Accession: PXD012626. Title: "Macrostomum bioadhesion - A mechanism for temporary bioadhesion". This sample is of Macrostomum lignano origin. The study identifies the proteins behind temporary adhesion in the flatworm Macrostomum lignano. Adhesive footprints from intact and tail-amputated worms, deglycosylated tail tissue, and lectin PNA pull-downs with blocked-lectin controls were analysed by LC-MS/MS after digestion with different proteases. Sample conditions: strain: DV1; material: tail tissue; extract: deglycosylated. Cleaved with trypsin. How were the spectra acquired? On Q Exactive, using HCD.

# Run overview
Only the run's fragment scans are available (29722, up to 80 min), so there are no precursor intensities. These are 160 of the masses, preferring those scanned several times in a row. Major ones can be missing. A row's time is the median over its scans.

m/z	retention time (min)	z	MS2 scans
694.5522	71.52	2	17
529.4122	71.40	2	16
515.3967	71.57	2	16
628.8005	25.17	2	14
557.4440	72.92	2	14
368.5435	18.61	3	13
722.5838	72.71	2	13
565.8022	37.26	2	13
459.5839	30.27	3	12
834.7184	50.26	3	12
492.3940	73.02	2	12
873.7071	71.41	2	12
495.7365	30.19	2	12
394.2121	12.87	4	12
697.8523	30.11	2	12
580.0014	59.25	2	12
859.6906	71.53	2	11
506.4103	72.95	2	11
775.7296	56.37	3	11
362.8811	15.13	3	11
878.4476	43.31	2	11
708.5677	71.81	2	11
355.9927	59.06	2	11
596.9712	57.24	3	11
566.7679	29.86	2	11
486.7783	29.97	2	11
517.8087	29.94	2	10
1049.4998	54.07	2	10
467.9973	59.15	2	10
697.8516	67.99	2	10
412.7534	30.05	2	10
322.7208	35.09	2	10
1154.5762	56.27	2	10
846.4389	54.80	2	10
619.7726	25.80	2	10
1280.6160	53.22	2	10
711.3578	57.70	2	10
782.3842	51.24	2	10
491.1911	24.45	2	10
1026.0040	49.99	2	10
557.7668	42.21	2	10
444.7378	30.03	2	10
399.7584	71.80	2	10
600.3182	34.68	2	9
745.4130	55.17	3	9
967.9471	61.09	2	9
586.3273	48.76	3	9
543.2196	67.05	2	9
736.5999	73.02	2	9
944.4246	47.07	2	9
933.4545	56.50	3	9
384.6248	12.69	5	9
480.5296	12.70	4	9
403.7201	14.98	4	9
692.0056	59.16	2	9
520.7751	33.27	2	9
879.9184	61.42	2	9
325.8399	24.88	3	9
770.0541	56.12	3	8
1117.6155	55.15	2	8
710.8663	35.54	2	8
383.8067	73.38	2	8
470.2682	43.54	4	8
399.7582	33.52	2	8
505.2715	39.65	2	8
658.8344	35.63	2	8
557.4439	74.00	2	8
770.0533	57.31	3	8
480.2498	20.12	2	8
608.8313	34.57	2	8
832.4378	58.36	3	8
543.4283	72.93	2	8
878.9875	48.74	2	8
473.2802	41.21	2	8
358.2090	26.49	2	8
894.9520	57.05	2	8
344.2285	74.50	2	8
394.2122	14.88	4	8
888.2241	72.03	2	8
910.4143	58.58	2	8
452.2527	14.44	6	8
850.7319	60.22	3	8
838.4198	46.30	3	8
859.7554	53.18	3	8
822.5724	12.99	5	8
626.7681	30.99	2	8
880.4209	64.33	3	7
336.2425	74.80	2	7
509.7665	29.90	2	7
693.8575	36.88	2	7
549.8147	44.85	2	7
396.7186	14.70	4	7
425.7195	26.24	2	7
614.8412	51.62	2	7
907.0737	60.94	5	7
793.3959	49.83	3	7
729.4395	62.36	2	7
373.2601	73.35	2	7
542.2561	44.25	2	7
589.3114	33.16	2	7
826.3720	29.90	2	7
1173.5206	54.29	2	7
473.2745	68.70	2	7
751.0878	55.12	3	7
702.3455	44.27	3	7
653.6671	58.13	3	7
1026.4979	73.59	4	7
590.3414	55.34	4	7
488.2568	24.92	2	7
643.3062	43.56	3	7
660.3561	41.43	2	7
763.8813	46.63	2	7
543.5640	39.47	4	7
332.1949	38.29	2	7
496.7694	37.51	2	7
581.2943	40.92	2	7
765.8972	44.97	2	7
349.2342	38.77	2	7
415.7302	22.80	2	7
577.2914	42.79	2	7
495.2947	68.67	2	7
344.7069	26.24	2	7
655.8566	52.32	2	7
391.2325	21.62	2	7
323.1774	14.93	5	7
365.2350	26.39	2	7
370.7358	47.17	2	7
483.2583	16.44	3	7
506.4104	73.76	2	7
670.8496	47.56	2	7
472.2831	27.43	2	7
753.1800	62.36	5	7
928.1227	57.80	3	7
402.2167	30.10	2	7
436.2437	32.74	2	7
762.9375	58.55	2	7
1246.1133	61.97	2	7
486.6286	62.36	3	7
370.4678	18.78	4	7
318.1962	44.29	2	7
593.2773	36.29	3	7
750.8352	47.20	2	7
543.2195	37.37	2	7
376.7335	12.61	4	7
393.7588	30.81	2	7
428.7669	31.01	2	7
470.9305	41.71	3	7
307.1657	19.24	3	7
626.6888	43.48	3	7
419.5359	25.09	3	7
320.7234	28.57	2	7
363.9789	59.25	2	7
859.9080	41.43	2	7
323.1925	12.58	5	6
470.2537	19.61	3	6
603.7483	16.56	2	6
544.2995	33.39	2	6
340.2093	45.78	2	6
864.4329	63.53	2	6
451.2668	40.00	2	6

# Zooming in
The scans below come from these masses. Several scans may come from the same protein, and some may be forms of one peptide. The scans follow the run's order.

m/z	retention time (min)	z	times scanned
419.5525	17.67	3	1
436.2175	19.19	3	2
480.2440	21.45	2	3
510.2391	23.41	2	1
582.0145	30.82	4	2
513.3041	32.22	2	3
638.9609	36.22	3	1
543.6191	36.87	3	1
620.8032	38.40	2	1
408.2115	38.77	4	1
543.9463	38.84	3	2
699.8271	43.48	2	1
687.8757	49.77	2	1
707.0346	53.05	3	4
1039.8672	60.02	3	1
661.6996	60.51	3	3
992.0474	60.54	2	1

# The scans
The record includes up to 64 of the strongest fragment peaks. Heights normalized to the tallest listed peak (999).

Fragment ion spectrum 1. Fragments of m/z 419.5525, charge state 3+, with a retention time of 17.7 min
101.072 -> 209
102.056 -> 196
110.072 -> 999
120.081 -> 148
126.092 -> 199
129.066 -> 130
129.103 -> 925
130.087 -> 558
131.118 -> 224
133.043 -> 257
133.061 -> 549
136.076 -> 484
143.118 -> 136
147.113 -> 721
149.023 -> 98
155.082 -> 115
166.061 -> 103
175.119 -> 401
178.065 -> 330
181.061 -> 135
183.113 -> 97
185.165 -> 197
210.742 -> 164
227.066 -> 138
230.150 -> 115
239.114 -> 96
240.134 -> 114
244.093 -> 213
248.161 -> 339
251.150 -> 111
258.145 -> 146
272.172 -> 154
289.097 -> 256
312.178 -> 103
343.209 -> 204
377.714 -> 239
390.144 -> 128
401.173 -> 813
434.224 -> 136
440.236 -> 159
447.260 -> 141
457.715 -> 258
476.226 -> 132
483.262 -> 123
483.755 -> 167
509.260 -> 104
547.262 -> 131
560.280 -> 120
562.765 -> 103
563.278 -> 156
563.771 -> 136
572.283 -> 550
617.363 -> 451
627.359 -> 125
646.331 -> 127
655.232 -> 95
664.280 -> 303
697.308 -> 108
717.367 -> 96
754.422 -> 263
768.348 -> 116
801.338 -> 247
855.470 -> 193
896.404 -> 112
Best candidate: IC(+57.02)QTHGLAQTK (very high)
From: HU-CCDC81_euk_2 domain-containing protein (A0A1I8HV64)
Explained peaks:
110.072 immonium H
129.103 y1-H2O
147.113 y1
130.087 y1-NH3
572.283 y10²⁺
617.363 y6
248.161 y2
754.422 y7
133.043 immonium C(cam)
377.714 y7²⁺
101.072 immonium Q
855.470 y8
483.755 y9-NH3²⁺
563.278 y10-H2O²⁺
447.260 y4
563.771 y10-NH3²⁺
547.262 b10-NH3²⁺
390.144 int C(+57.02)QT
483.262 y9-H2O²⁺
230.150 y2-H2O
697.308 b6

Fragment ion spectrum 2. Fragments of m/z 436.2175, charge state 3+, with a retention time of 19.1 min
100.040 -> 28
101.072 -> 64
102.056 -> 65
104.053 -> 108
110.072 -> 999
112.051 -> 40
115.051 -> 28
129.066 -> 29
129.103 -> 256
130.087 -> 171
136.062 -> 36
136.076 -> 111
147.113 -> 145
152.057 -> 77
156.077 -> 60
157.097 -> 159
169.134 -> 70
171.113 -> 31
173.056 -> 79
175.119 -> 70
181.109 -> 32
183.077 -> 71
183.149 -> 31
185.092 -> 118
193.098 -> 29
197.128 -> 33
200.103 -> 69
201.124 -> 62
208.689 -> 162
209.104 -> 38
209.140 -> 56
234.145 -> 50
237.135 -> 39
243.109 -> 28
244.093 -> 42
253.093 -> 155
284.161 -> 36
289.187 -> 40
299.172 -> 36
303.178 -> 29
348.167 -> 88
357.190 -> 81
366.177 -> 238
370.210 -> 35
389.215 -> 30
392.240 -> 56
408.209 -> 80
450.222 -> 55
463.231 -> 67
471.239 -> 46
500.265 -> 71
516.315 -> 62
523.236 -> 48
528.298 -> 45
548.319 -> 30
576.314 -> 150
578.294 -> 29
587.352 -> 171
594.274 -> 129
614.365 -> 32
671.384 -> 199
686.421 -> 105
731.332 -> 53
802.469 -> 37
Best candidate: HDIPLHADSSSK (very high)
From: Inorganic pyrophosphatase (A0A1I8G0H3)
Explained peaks:
110.072 immonium H
129.103 y1-H2O
366.177 b3
130.087 y1-NH3
253.093 b2
576.314 b5
147.113 y1
594.274 y6
348.167 b3-H2O
357.190 b6²⁺
408.209 y4
463.231 b4
450.222 b8²⁺
731.332 y7
234.145 y2
523.236 y5
471.239 y9²⁺
209.104 int HA
181.109 int HA-CO
548.319 a5

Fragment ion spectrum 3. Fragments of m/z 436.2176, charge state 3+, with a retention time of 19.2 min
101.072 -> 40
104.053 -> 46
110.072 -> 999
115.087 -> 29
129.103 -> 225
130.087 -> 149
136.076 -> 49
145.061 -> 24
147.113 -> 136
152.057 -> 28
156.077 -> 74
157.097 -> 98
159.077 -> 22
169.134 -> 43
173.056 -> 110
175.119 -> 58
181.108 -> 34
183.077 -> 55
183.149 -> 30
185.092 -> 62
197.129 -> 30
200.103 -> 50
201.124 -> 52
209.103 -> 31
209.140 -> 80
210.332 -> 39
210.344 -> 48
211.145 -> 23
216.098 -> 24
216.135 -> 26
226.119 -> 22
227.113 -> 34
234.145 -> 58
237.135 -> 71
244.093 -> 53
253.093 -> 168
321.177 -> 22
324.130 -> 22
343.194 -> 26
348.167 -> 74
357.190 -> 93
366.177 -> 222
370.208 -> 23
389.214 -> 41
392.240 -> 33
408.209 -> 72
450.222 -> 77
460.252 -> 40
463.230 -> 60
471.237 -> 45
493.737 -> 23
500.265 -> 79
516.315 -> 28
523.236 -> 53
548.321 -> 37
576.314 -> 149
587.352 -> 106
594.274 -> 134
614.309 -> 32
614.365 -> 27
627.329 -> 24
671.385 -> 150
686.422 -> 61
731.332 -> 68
Same precursor as scan 2 and at about the same time. The peaks in common include that scan's b8²⁺, y1, y2, y4, y5, y6, y7 and y9²⁺.
Best candidate: HDIPLHADSSSK (very high)
From: Inorganic pyrophosphatase (A0A1I8G0H3)
Explained peaks:
110.072 immonium H
129.103 y1-H2O
366.177 b3
253.093 b2
576.314 b5
130.087 y1-NH3
147.113 y1
594.274 y6
357.190 b6²⁺
450.222 b8²⁺
348.167 b3-H2O
408.209 y4
731.332 y7
463.230 b4
234.145 y2
523.236 y5
471.237 y9²⁺
548.321 a5
181.108 int HA-CO
209.103 int HA
183.149 int IP-CO
216.135 y2-H2O
493.737 b9²⁺
211.145 int IP
321.177 y3
324.130 int HAD

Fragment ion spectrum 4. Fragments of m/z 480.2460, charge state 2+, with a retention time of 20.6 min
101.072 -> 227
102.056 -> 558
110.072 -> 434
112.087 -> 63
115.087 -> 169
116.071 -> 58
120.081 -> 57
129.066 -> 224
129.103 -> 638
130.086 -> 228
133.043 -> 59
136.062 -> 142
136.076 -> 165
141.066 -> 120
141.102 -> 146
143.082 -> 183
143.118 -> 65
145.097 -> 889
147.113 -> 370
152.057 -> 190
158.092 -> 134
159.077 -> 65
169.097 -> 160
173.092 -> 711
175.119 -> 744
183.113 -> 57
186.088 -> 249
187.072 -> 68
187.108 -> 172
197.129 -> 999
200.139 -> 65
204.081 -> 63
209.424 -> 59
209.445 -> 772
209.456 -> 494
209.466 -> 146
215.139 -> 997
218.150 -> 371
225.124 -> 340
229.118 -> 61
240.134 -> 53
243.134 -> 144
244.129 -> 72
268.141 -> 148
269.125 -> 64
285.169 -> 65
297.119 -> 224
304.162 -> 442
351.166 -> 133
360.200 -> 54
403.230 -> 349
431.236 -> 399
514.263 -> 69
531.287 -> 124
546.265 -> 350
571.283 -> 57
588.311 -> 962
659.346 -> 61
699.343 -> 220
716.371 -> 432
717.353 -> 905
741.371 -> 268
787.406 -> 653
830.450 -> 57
Best candidate: ELEGQVER (very high)
From: PX domain-containing protein (A0A1I8GLH7)
Explained peaks:
215.139 a2
588.311 y5
717.353 y6
175.119 y1
102.056 a1
304.162 y2
403.230 y3
225.124 b2-H2O
101.072 immonium Q
699.343 y6-H2O
243.134 b2
158.092 y1-NH3
531.287 y4
514.263 y4-NH3
112.087 immonium R-NH3
571.283 y5-NH3

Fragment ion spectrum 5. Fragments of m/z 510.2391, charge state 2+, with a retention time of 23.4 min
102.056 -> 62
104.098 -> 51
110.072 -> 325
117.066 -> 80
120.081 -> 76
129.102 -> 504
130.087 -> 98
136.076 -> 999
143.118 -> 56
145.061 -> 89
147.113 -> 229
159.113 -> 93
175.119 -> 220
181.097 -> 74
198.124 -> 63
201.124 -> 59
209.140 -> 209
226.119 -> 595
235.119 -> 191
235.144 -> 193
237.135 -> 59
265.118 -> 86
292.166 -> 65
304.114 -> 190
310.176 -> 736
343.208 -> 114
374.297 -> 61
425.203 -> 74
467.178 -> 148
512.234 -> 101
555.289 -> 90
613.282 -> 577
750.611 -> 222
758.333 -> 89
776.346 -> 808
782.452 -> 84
Best candidate: GSVYTSDYK (very high)
From: Inorganic pyrophosphatase (A0A1I8G0H3)
Explained peaks:
136.076 immonium Y
776.346 y6
310.176 y2
226.119 b3-H2O
613.282 y5
129.102 y1-H2O
147.113 y1
304.114 int TSD
467.178 int YTSD
512.234 y4
130.087 y1-NH3
145.061 b2
758.333 y6-H2O
265.118 int YT
117.066 a2
425.203 y3
292.166 y2-H2O

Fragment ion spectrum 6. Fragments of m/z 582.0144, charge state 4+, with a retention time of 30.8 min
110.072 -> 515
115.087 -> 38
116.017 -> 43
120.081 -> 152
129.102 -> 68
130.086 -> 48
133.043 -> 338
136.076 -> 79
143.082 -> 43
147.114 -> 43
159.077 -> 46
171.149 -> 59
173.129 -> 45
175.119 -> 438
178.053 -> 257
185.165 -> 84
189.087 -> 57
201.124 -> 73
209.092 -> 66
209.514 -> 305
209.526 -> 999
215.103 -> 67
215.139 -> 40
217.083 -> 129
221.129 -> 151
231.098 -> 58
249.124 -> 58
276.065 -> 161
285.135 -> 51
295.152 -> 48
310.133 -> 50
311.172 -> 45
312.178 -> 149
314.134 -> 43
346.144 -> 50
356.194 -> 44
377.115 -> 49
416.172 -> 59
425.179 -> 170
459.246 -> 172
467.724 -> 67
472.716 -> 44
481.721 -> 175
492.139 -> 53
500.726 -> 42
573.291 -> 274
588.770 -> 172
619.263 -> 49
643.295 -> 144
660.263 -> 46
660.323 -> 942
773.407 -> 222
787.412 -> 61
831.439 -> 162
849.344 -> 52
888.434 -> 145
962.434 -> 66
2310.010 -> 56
Best candidate: GTHGEHTEIVDTC(+57.02)DISNFHR (very high)
From: Arginine kinase (A0A1I8IA01)
Explained peaks:
660.323 y5
110.072 immonium H
175.119 y1
133.043 immonium C(cam)
573.291 y4
773.407 y6
481.721 b9²⁺
588.770 b11²⁺
459.246 y3
425.179 b8²⁺
276.065 int C(+57.02)D
120.081 immonium F
312.178 y2
888.434 y7
643.295 y5-NH3
217.083 int DT
201.124 int IS
215.103 int VD
962.434 b9
416.172 b8-H2O²⁺
231.098 int TE
189.087 int DT-CO
492.139 int DTC(+57.02)D
849.344 b8
285.135 int FH
310.133 b6²⁺
619.263 b6
377.115 int DTC(+57.02)
295.152 y2-NH3
159.077 b2
173.129 int IS-CO
472.716 b9-H2O²⁺

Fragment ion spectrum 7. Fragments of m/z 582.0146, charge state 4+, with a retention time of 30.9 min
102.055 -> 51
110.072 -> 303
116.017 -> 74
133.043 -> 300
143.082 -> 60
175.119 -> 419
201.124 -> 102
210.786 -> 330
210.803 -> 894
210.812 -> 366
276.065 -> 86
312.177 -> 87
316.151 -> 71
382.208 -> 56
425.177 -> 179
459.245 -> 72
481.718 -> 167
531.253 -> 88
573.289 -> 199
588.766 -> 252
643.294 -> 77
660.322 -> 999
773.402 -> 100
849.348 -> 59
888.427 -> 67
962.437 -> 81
The same precursor as scan 6 and at about the same time. Recurring here: that scan's b11²⁺, y1, y2, y3, y4, y5, y6 and y7.
Best candidate: GTHGEHTEIVDTC(+57.02)DISNFHR (very high)
From: Arginine kinase (A0A1I8IA01)
Explained peaks:
660.322 y5
175.119 y1
110.072 immonium H
133.043 immonium C(cam)
588.766 b11²⁺
573.289 y4
425.177 b8²⁺
481.718 b9²⁺
201.124 int IS
773.402 y6
531.253 b10²⁺
312.177 y2
276.065 int C(+57.02)D
962.437 b9
643.294 y5-NH3
459.245 y3
316.151 int VDT
888.427 y7
849.348 b8
102.055 immonium E

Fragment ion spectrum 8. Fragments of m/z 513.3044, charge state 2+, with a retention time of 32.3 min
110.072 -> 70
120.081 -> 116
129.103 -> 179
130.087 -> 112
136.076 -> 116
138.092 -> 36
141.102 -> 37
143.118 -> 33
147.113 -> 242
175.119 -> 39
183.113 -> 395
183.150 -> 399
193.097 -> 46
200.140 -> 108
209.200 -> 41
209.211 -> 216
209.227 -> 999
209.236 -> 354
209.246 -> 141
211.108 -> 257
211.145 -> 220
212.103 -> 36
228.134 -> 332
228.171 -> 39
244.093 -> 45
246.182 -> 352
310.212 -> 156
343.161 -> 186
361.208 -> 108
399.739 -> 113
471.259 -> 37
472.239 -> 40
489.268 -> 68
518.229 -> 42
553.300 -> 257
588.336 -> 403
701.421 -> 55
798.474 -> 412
Best candidate: LNPIVQDVK (very high)
From: Inorganic pyrophosphatase (A0A1I8G0H3)
Explained peaks:
798.474 y7
588.336 y5
246.182 y2
228.134 b2
211.108 b2-NH3
553.300 int PIVQD
147.113 y1
343.161 int VQD
129.103 y1-H2O
310.212 int PIV
399.739 y7²⁺
130.087 y1-NH3
361.208 y3
200.140 a2
489.268 y4
701.421 y6
472.239 y4-NH3
228.171 y2-H2O
471.259 y4-H2O

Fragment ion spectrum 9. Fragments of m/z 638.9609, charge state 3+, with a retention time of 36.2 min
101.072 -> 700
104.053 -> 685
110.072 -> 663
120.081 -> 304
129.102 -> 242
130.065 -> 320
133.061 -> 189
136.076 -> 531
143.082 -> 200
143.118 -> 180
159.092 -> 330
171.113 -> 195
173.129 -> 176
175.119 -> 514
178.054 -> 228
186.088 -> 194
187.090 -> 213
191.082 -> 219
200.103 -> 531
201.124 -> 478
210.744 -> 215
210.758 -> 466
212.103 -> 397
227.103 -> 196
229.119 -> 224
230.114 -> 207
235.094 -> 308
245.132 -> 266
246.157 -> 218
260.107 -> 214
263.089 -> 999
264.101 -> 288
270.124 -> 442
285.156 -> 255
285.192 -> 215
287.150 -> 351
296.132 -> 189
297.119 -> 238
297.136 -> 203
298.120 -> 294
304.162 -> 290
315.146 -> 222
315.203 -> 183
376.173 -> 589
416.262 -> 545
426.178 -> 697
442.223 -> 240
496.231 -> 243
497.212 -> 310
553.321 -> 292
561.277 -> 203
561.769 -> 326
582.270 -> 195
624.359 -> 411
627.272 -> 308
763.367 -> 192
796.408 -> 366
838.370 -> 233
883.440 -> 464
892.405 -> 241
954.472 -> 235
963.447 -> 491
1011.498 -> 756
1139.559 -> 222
Best candidate: QWQAMMQGASGDAHGIAR (very high)
From: Inorganic pyrophosphatase (A0A1I8G0H3)
Explained peaks:
263.089 int MM
1011.498 y11
101.072 a1
426.178 b3-NH3
104.053 immonium M
110.072 immonium H
416.262 y4
200.103 int QA
175.119 y1
883.440 y9
624.359 y6
796.408 y8
287.150 a2
159.092 immonium W
561.769 y12-NH3²⁺
497.212 b4-NH3
235.094 int MM-CO
627.272 b5-H2O
298.120 b2-NH3
553.321 y5
496.231 b4-H2O
442.223 y9²⁺
954.472 y10
1139.559 y12
315.146 b2
246.157 y2
260.107 int MQ
561.277 y12-H2O²⁺
297.136 b2-H2O
171.113 int GI
186.088 int QG
143.118 int GI-CO

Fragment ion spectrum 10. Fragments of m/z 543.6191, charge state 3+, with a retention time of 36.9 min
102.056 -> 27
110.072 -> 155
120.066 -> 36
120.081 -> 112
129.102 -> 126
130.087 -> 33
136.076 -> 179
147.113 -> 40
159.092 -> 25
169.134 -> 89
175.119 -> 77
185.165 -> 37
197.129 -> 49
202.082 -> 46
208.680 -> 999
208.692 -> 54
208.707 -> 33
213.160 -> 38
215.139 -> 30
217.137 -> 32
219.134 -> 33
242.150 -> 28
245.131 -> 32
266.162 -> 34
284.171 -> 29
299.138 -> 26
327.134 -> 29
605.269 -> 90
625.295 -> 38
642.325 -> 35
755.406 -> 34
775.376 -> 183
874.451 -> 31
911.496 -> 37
Best candidate: DRDFALGVIQETHK (very high)
From: Inorganic pyrophosphatase (A0A1I8G0H3)
Explained peaks:
775.376 b7
110.072 immonium H
129.102 y1-H2O
120.081 immonium F
605.269 b5
147.113 y1
625.295 y5-NH3
911.496 y8
642.325 y5
755.406 y6
266.162 y2-H2O
130.087 y1-NH3
874.451 b8
284.171 y2
242.150 int ALG
102.056 immonium E

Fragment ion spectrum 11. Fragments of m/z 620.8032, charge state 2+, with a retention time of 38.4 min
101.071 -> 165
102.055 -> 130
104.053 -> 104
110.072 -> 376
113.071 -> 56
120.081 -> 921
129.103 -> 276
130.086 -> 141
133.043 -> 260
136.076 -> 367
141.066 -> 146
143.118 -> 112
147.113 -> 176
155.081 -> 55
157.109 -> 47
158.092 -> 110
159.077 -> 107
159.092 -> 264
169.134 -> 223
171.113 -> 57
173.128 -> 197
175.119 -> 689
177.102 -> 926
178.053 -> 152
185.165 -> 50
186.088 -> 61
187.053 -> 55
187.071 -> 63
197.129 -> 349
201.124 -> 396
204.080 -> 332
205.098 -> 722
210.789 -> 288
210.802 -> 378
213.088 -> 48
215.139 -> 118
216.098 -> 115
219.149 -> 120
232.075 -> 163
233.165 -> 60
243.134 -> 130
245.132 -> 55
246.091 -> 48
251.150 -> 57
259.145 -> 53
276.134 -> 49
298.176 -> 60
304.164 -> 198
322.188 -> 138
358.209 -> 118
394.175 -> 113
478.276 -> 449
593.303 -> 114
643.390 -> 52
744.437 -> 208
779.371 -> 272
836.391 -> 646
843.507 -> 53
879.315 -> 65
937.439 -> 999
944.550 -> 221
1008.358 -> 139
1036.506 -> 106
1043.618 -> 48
Best candidate: GFVTGGEDGFVR (very high)
From: Eukaryotic translation initiation factor 3 subunit I (A0A1I8I7U4)
Explained peaks:
937.439 y9
177.102 a2
120.081 immonium F
205.098 b2
175.119 y1
836.391 y8
478.276 y4
201.124 int VT
779.371 y7
304.164 b3
173.128 int VT-CO
141.066 int TG-H2O
102.055 immonium E
216.098 int TGG
593.303 y5
158.092 y1-NH3
159.077 int TG
1036.506 y10
187.071 int GE
157.109 y1-H2O

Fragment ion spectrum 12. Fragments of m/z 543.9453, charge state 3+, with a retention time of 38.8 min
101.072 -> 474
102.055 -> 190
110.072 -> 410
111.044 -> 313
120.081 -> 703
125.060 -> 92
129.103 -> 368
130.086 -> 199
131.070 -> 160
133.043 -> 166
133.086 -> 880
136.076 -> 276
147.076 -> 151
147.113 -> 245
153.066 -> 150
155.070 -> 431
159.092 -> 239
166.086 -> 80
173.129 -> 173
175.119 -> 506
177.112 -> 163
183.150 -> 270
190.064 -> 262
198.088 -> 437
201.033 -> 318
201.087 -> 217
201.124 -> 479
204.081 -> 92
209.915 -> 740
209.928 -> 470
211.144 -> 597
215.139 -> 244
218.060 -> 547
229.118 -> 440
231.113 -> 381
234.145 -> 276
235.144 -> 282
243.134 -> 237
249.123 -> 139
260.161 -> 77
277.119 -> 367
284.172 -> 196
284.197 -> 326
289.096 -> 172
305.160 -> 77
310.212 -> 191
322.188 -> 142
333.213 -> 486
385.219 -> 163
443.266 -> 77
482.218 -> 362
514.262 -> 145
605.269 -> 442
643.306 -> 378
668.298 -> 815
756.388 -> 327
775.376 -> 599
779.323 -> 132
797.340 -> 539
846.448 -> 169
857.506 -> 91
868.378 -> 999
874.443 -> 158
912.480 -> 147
Best candidate: DRDFALGVIEETHK (very high)
From: Inorganic pyrophosphatase (A0A1I8G0H3) (or a close relative)
Explained peaks:
120.081 immonium F
775.376 b7
605.269 b5
110.072 immonium H
643.306 y5
129.103 y1-H2O
756.388 y6
147.113 y1
130.086 y1-NH3
284.172 y2
102.055 immonium E
846.448 a8
385.219 y3
874.443 b8
912.480 y8
514.262 y4
249.123 y4-NH3²⁺

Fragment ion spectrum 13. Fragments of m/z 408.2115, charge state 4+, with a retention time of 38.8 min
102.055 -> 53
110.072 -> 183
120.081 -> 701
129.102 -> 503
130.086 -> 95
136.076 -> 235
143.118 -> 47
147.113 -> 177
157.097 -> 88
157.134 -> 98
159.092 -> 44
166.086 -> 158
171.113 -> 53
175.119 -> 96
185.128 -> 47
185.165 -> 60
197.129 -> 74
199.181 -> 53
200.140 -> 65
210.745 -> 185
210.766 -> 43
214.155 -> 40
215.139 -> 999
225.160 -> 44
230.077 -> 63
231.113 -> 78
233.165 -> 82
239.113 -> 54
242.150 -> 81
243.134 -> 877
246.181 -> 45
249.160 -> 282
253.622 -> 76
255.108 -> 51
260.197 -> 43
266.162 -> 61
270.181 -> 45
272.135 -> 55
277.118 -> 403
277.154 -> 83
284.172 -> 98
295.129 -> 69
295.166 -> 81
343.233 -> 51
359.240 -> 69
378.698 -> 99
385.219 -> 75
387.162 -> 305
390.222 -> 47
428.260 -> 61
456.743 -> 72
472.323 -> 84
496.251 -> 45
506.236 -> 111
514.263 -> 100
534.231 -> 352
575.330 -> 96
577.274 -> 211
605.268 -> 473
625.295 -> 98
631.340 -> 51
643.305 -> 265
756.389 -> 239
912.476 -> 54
The same neutral mass as scan 12, at another charge and at about the same time. Recurring here: that scan's b5, y1, y2, y3, y4, y5, y6 and y8.
Best candidate: DRDFALGVIEETHK (very high)
From: Inorganic pyrophosphatase (A0A1I8G0H3) (or a close relative)
Explained peaks:
120.081 immonium F
129.102 y1-H2O
605.268 b5
534.231 b4
387.162 b3
643.305 y5
756.389 y6
577.274 a5
110.072 immonium H
147.113 y1
506.236 a4
514.263 y4
378.698 y6²⁺
284.172 y2
625.295 y5-H2O
130.086 y1-NH3
242.150 int ALG
385.219 y3
456.743 y8²⁺
266.162 y2-H2O
272.135 b2
912.476 y8
102.055 immonium E
255.108 b2-NH3
270.181 int LGV
496.251 y4-H2O

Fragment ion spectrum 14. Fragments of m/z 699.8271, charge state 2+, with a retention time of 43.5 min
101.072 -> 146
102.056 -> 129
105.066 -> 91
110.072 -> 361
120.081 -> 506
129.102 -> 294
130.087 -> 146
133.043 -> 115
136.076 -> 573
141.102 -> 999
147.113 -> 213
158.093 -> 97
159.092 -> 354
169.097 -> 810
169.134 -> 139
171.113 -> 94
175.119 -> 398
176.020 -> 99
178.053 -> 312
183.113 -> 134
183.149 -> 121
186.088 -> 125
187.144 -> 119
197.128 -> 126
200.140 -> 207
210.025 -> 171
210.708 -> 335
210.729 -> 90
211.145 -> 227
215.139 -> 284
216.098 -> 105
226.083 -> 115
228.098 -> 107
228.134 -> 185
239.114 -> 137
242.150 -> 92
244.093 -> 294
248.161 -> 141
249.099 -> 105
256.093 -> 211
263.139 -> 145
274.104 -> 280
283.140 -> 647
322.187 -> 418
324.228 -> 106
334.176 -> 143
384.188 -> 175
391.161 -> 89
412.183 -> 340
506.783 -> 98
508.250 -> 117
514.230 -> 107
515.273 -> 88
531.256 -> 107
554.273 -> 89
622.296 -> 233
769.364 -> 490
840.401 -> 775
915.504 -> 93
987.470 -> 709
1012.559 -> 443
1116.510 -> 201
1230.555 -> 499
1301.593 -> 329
Best candidate: PANEFAFNGEFR (very high)
From: Inorganic pyrophosphatase (A0A1I8G0H3)
Explained peaks:
141.102 a2
169.097 b2
840.401 y7
987.470 y8
283.140 b3
120.081 immonium F
1230.555 y10
769.364 y6
322.187 y2
175.119 y1
412.183 b4
1301.593 y11
244.093 int NE
622.296 y5
1116.510 y9
384.188 a4
102.056 immonium E
186.088 int AN
508.250 y4
226.083 int NE-H2O
216.098 int NE-CO
158.093 y1-NH3
391.161 int NEF

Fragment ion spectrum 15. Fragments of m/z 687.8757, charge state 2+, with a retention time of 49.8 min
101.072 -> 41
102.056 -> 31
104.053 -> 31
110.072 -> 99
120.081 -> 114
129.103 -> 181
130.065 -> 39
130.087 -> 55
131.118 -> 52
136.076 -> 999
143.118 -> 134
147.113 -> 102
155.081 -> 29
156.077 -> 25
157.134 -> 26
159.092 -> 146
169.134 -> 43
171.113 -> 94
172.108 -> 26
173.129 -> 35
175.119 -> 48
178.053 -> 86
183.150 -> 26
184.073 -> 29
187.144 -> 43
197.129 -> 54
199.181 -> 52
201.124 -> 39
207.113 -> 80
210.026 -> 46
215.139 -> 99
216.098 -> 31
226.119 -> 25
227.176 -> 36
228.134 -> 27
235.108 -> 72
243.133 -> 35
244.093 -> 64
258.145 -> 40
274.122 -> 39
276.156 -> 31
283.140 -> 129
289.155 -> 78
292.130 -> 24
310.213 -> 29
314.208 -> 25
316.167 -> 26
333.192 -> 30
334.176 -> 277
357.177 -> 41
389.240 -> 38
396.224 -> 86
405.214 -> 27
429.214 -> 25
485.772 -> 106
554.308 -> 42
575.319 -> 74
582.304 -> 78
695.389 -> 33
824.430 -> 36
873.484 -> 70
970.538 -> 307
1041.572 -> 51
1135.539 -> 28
Best candidate: GLYAPGQLWLEK (very high)
From: Signal peptidase complex catalytic subunit SEC11 (A0A1I8GZ06)
Explained peaks:
136.076 immonium Y
970.538 y8
334.176 b3
129.103 y1-H2O
159.092 immonium W
143.118 a2
283.140 int PGQ
485.772 y8²⁺
147.113 y1
215.139 int LE-CO
171.113 b2
396.224 int PGQL
207.113 int YA-CO
582.304 int PGQLW
575.319 y4
235.108 int YA
873.484 y7
130.087 y1-NH3
1041.572 y9
101.072 immonium Q
258.145 y2-H2O
389.240 y3
243.133 int LE
695.389 int PGQLWL
102.056 immonium E
276.156 y2
155.081 int PG
405.214 b4
316.167 b3-H2O
226.119 int APG
429.214 int WLE

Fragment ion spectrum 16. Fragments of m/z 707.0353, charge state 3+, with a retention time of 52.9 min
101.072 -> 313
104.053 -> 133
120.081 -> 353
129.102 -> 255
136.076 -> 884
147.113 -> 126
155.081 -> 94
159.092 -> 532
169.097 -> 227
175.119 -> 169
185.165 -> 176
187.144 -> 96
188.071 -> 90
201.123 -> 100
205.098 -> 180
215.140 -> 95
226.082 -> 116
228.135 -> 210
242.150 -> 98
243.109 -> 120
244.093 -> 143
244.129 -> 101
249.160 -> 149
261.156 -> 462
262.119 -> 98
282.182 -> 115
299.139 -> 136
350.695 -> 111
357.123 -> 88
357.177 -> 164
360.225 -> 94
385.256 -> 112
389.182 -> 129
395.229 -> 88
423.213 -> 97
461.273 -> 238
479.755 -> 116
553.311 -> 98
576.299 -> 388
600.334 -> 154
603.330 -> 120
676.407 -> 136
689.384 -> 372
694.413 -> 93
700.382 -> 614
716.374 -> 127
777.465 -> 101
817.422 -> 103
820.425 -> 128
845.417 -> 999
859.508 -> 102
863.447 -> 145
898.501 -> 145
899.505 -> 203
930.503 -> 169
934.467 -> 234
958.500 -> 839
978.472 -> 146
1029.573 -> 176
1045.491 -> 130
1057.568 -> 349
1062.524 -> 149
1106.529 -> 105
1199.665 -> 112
Best candidate: IGRPEYELVQNMIDTVNK (very high)
From: Arginine kinase (A0A1I8IA01)
Explained peaks:
845.417 b7
136.076 immonium Y
958.500 b8
261.156 y2
576.299 y5
689.384 y6
1057.568 b9
101.072 immonium Q
129.102 y1-H2O
461.273 y4
934.467 y8
228.135 int VQ
1029.573 a9
930.503 a8
1062.524 y9
104.053 immonium M
1045.491 y9-NH3
820.425 y7
716.374 b6
147.113 y1
243.109 int QN
479.755 b8²⁺
817.422 a7
244.129 y2-NH3
201.123 int TV
553.311 b5
423.213 b7²⁺
360.225 y3

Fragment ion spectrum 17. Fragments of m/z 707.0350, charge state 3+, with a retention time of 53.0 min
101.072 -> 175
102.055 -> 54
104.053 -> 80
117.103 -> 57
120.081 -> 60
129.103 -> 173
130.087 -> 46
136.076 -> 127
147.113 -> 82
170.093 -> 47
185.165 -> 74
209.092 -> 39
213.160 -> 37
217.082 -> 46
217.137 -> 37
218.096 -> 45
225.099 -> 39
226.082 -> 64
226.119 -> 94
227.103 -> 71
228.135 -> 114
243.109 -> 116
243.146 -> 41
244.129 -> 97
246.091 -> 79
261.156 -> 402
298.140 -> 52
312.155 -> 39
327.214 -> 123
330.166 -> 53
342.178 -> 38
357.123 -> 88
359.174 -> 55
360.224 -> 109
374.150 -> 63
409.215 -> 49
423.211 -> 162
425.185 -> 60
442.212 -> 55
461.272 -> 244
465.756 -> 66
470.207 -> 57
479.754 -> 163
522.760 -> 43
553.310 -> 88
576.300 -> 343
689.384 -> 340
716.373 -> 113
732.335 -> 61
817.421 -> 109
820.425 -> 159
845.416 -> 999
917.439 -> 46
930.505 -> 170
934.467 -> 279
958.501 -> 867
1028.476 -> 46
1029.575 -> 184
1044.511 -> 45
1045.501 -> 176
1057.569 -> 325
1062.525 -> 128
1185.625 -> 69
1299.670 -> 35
The same precursor as scan 16 and at about the same time. The peaks in common include that scan's y2, y3, y4, y5, y6, y7, y8 and y9.
Best candidate: IGRPEYELVQNMIDTVNK (very high)
From: Arginine kinase (A0A1I8IA01)
Explained peaks:
845.416 b7
958.501 b8
261.156 y2
576.300 y5
689.384 y6
1057.569 b9
934.467 y8
461.272 y4
1029.575 a9
1045.501 y9-NH3
101.072 immonium Q
129.103 y1-H2O
930.505 a8
479.754 b8²⁺
423.211 b7²⁺
820.425 y7
1062.525 y9
136.076 immonium Y
327.214 b3
243.109 int QN
228.135 int VQ
716.373 b6
817.421 a7
360.224 y3
244.129 y2-NH3
553.310 b5
147.113 y1
104.053 immonium M
246.091 int NM
185.165 int LV-CO
227.103 int PE
1185.625 b10
374.150 int QNM
359.174 int NMI
102.055 immonium E
330.166 int IDT
917.439 y8-NH3
217.082 int DT
130.087 y1-NH3
218.096 int NM-CO
1044.511 y9-H2O
522.760 y9-H2O²⁺
243.146 y2-H2O
312.155 int IDT-H2O
209.092 int PE-H2O
342.178 int VQN
213.160 int LV
1299.670 b11

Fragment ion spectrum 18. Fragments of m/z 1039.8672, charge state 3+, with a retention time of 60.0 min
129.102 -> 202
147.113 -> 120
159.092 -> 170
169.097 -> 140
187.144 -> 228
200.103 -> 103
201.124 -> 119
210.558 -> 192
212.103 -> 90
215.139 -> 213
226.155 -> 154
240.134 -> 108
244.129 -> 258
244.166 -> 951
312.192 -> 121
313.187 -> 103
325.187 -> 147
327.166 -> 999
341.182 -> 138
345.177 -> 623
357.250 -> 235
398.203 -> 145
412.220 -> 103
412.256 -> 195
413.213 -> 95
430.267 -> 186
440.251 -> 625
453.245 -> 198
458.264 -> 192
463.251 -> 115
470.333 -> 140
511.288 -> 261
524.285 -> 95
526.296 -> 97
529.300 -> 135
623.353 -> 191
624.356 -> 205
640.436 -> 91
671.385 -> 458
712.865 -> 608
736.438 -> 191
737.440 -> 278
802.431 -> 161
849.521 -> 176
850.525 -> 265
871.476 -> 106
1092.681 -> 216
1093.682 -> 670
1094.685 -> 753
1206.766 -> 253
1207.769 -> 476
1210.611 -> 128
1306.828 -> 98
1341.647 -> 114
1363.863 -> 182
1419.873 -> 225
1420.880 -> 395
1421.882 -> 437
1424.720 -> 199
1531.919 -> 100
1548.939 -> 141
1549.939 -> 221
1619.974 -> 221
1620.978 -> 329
Best candidate: LVGDAHLEFVEMPALAPPELAMDPSLAQR (low)
From: RNA helicase (A0A1I8JM69), if the peptide is right
Explained peaks:
712.865 y13²⁺
671.385 y6
1424.720 y13
1210.611 b11
1341.647 b12

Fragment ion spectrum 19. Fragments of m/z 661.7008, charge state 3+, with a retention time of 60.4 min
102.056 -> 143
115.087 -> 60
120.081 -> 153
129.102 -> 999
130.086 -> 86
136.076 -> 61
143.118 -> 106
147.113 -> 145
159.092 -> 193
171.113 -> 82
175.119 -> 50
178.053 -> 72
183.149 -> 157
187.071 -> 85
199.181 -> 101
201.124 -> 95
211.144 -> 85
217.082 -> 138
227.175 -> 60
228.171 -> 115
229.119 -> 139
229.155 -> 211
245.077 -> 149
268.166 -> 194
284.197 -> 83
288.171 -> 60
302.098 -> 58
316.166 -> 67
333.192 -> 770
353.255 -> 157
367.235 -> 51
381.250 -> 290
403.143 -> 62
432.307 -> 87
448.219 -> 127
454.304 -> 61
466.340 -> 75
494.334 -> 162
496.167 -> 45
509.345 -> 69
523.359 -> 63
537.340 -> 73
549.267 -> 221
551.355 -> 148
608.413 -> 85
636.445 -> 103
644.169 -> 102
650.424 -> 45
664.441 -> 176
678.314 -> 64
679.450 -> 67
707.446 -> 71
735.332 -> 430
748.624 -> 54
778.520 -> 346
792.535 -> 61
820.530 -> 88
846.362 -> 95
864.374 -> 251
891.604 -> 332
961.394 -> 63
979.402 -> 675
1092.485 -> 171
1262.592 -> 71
Best candidate: VKPLGLLGLIDEGETDWK (very high)
From: Inorganic pyrophosphatase (A0A1I8G0H3)
Explained peaks:
129.102 y1-H2O
333.192 y2
979.402 y8
735.332 y6
778.520 b8
891.604 b9
381.250 b8-NH3²⁺
864.374 y7
549.267 y4
268.166 int PLG
159.092 immonium W
1092.485 y9
494.334 b10-NH3²⁺
245.077 int DE
551.355 b11-H2O²⁺
147.113 y1
102.056 immonium E
229.119 int ID
217.082 int TD
448.219 y3
228.171 b2
143.118 int LG-CO
199.181 int LL-CO
201.124 int ID-CO
846.362 y7-H2O
130.086 y1-NH3
608.413 b6
187.071 int EG
211.144 b2-NH3
284.197 int LGL
171.113 int LG
1262.592 y11
316.166 y2-NH3
678.314 y5
961.394 y8-H2O
227.175 int LL
302.098 int DEG

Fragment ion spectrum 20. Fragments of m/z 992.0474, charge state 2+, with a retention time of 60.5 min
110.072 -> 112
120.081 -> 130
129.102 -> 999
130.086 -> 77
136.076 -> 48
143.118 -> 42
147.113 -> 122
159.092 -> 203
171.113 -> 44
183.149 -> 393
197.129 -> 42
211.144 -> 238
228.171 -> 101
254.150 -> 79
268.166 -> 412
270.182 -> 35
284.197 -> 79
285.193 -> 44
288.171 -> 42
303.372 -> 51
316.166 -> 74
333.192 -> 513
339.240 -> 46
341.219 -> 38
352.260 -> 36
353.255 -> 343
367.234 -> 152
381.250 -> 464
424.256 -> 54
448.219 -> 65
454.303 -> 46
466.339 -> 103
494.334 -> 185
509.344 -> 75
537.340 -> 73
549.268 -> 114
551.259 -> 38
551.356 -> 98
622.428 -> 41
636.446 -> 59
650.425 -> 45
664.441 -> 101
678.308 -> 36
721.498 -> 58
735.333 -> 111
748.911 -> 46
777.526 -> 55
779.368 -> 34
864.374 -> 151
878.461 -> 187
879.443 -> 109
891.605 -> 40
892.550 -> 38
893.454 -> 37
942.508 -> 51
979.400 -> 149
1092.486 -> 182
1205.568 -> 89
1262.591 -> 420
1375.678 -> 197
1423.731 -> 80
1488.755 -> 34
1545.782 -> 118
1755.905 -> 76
The same neutral mass as scan 19, in a different charge state and at about the same time. Recurring here: scan 19's y3, y4, y5, y6, y7, y8, y9 and y11.
Best candidate: VKPLGLLGLIDEGETDWK (very high)
From: Inorganic pyrophosphatase (A0A1I8G0H3)
Explained peaks:
129.102 y1-H2O
333.192 y2
381.250 int PLGL
1262.591 y11
268.166 int PLG
211.144 b2-NH3
159.092 immonium W
1375.678 y12
878.461 y16²⁺
494.334 b10-NH3²⁺
1092.486 y9
864.374 y7
979.400 y8
147.113 y1
1545.782 y14
549.268 y4
735.333 y6
228.171 b2
551.356 b11-H2O²⁺
1205.568 y10
284.197 int LGL
130.086 y1-NH3
1755.905 y16
316.166 y2-NH3
448.219 y3
721.498 b7
942.508 y17²⁺
339.240 int KPL
171.113 int LG
143.118 int LG-CO
891.605 b9
341.219 int GLLG
678.308 y5
1488.755 y13

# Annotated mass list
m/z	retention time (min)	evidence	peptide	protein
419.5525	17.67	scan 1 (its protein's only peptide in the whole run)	IC(+57.02)QTHGLAQTK	HU-CCDC81_euk_2 domain-containing protein (A0A1I8HV64) (rests on one peptide)
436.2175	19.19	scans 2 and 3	HDIPLHADSSSK	Inorganic pyrophosphatase (A0A1I8G0H3)
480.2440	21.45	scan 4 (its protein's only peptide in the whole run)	ELEGQVER	PX domain-containing protein (A0A1I8GLH7) (rests on one peptide)
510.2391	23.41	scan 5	GSVYTSDYK	Inorganic pyrophosphatase (A0A1I8G0H3)
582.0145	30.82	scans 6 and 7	GTHGEHTEIVDTC(+57.02)DISNFHR	Arginine kinase (A0A1I8IA01)
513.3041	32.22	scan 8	LNPIVQDVK	Inorganic pyrophosphatase (A0A1I8G0H3)
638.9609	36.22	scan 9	QWQAMMQGASGDAHGIAR	Inorganic pyrophosphatase (A0A1I8G0H3)
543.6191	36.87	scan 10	DRDFALGVIQETHK	Inorganic pyrophosphatase (A0A1I8G0H3)
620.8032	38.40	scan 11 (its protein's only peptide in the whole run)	GFVTGGEDGFVR	Eukaryotic translation initiation factor 3 subunit I (A0A1I8I7U4) (rests on one peptide)
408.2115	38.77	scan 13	DRDFALGVIEETHK	Inorganic pyrophosphatase (A0A1I8G0H3) (or a close relative)
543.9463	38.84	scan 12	DRDFALGVIEETHK	Inorganic pyrophosphatase (A0A1I8G0H3) (or a close relative)
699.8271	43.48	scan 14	PANEFAFNGEFR	Inorganic pyrophosphatase (A0A1I8G0H3)
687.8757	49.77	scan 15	GLYAPGQLWLEK	Signal peptidase complex catalytic subunit SEC11 (A0A1I8GZ06)
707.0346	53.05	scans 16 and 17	IGRPEYELVQNMIDTVNK	Arginine kinase (A0A1I8IA01)
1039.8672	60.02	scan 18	LVGDAHLEFVEMPALAPPELAMDPSLAQR (uncertain)	RNA helicase (A0A1I8JM69), if the peptide is right
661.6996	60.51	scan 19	VKPLGLLGLIDEGETDWK	Inorganic pyrophosphatase (A0A1I8G0H3)
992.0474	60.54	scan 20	VKPLGLLGLIDEGETDWK	Inorganic pyrophosphatase (A0A1I8G0H3)

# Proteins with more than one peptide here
- Scans 2, 3, 5, 8, 9, 10, 12, 13, 14, 19 and 20: 8 peptides of Inorganic pyrophosphatase (A0A1I8G0H3). These scans cover residues 106-114, 128-139, 163-171, 235-252 and 297-340 of its 388 residues. 1 of the peptides could also come from a close relative.
- Scans 6, 7, 16 and 17: 2 peptides of Arginine kinase (A0A1I8IA01). These scans cover residues 345-382 of its 390 residues.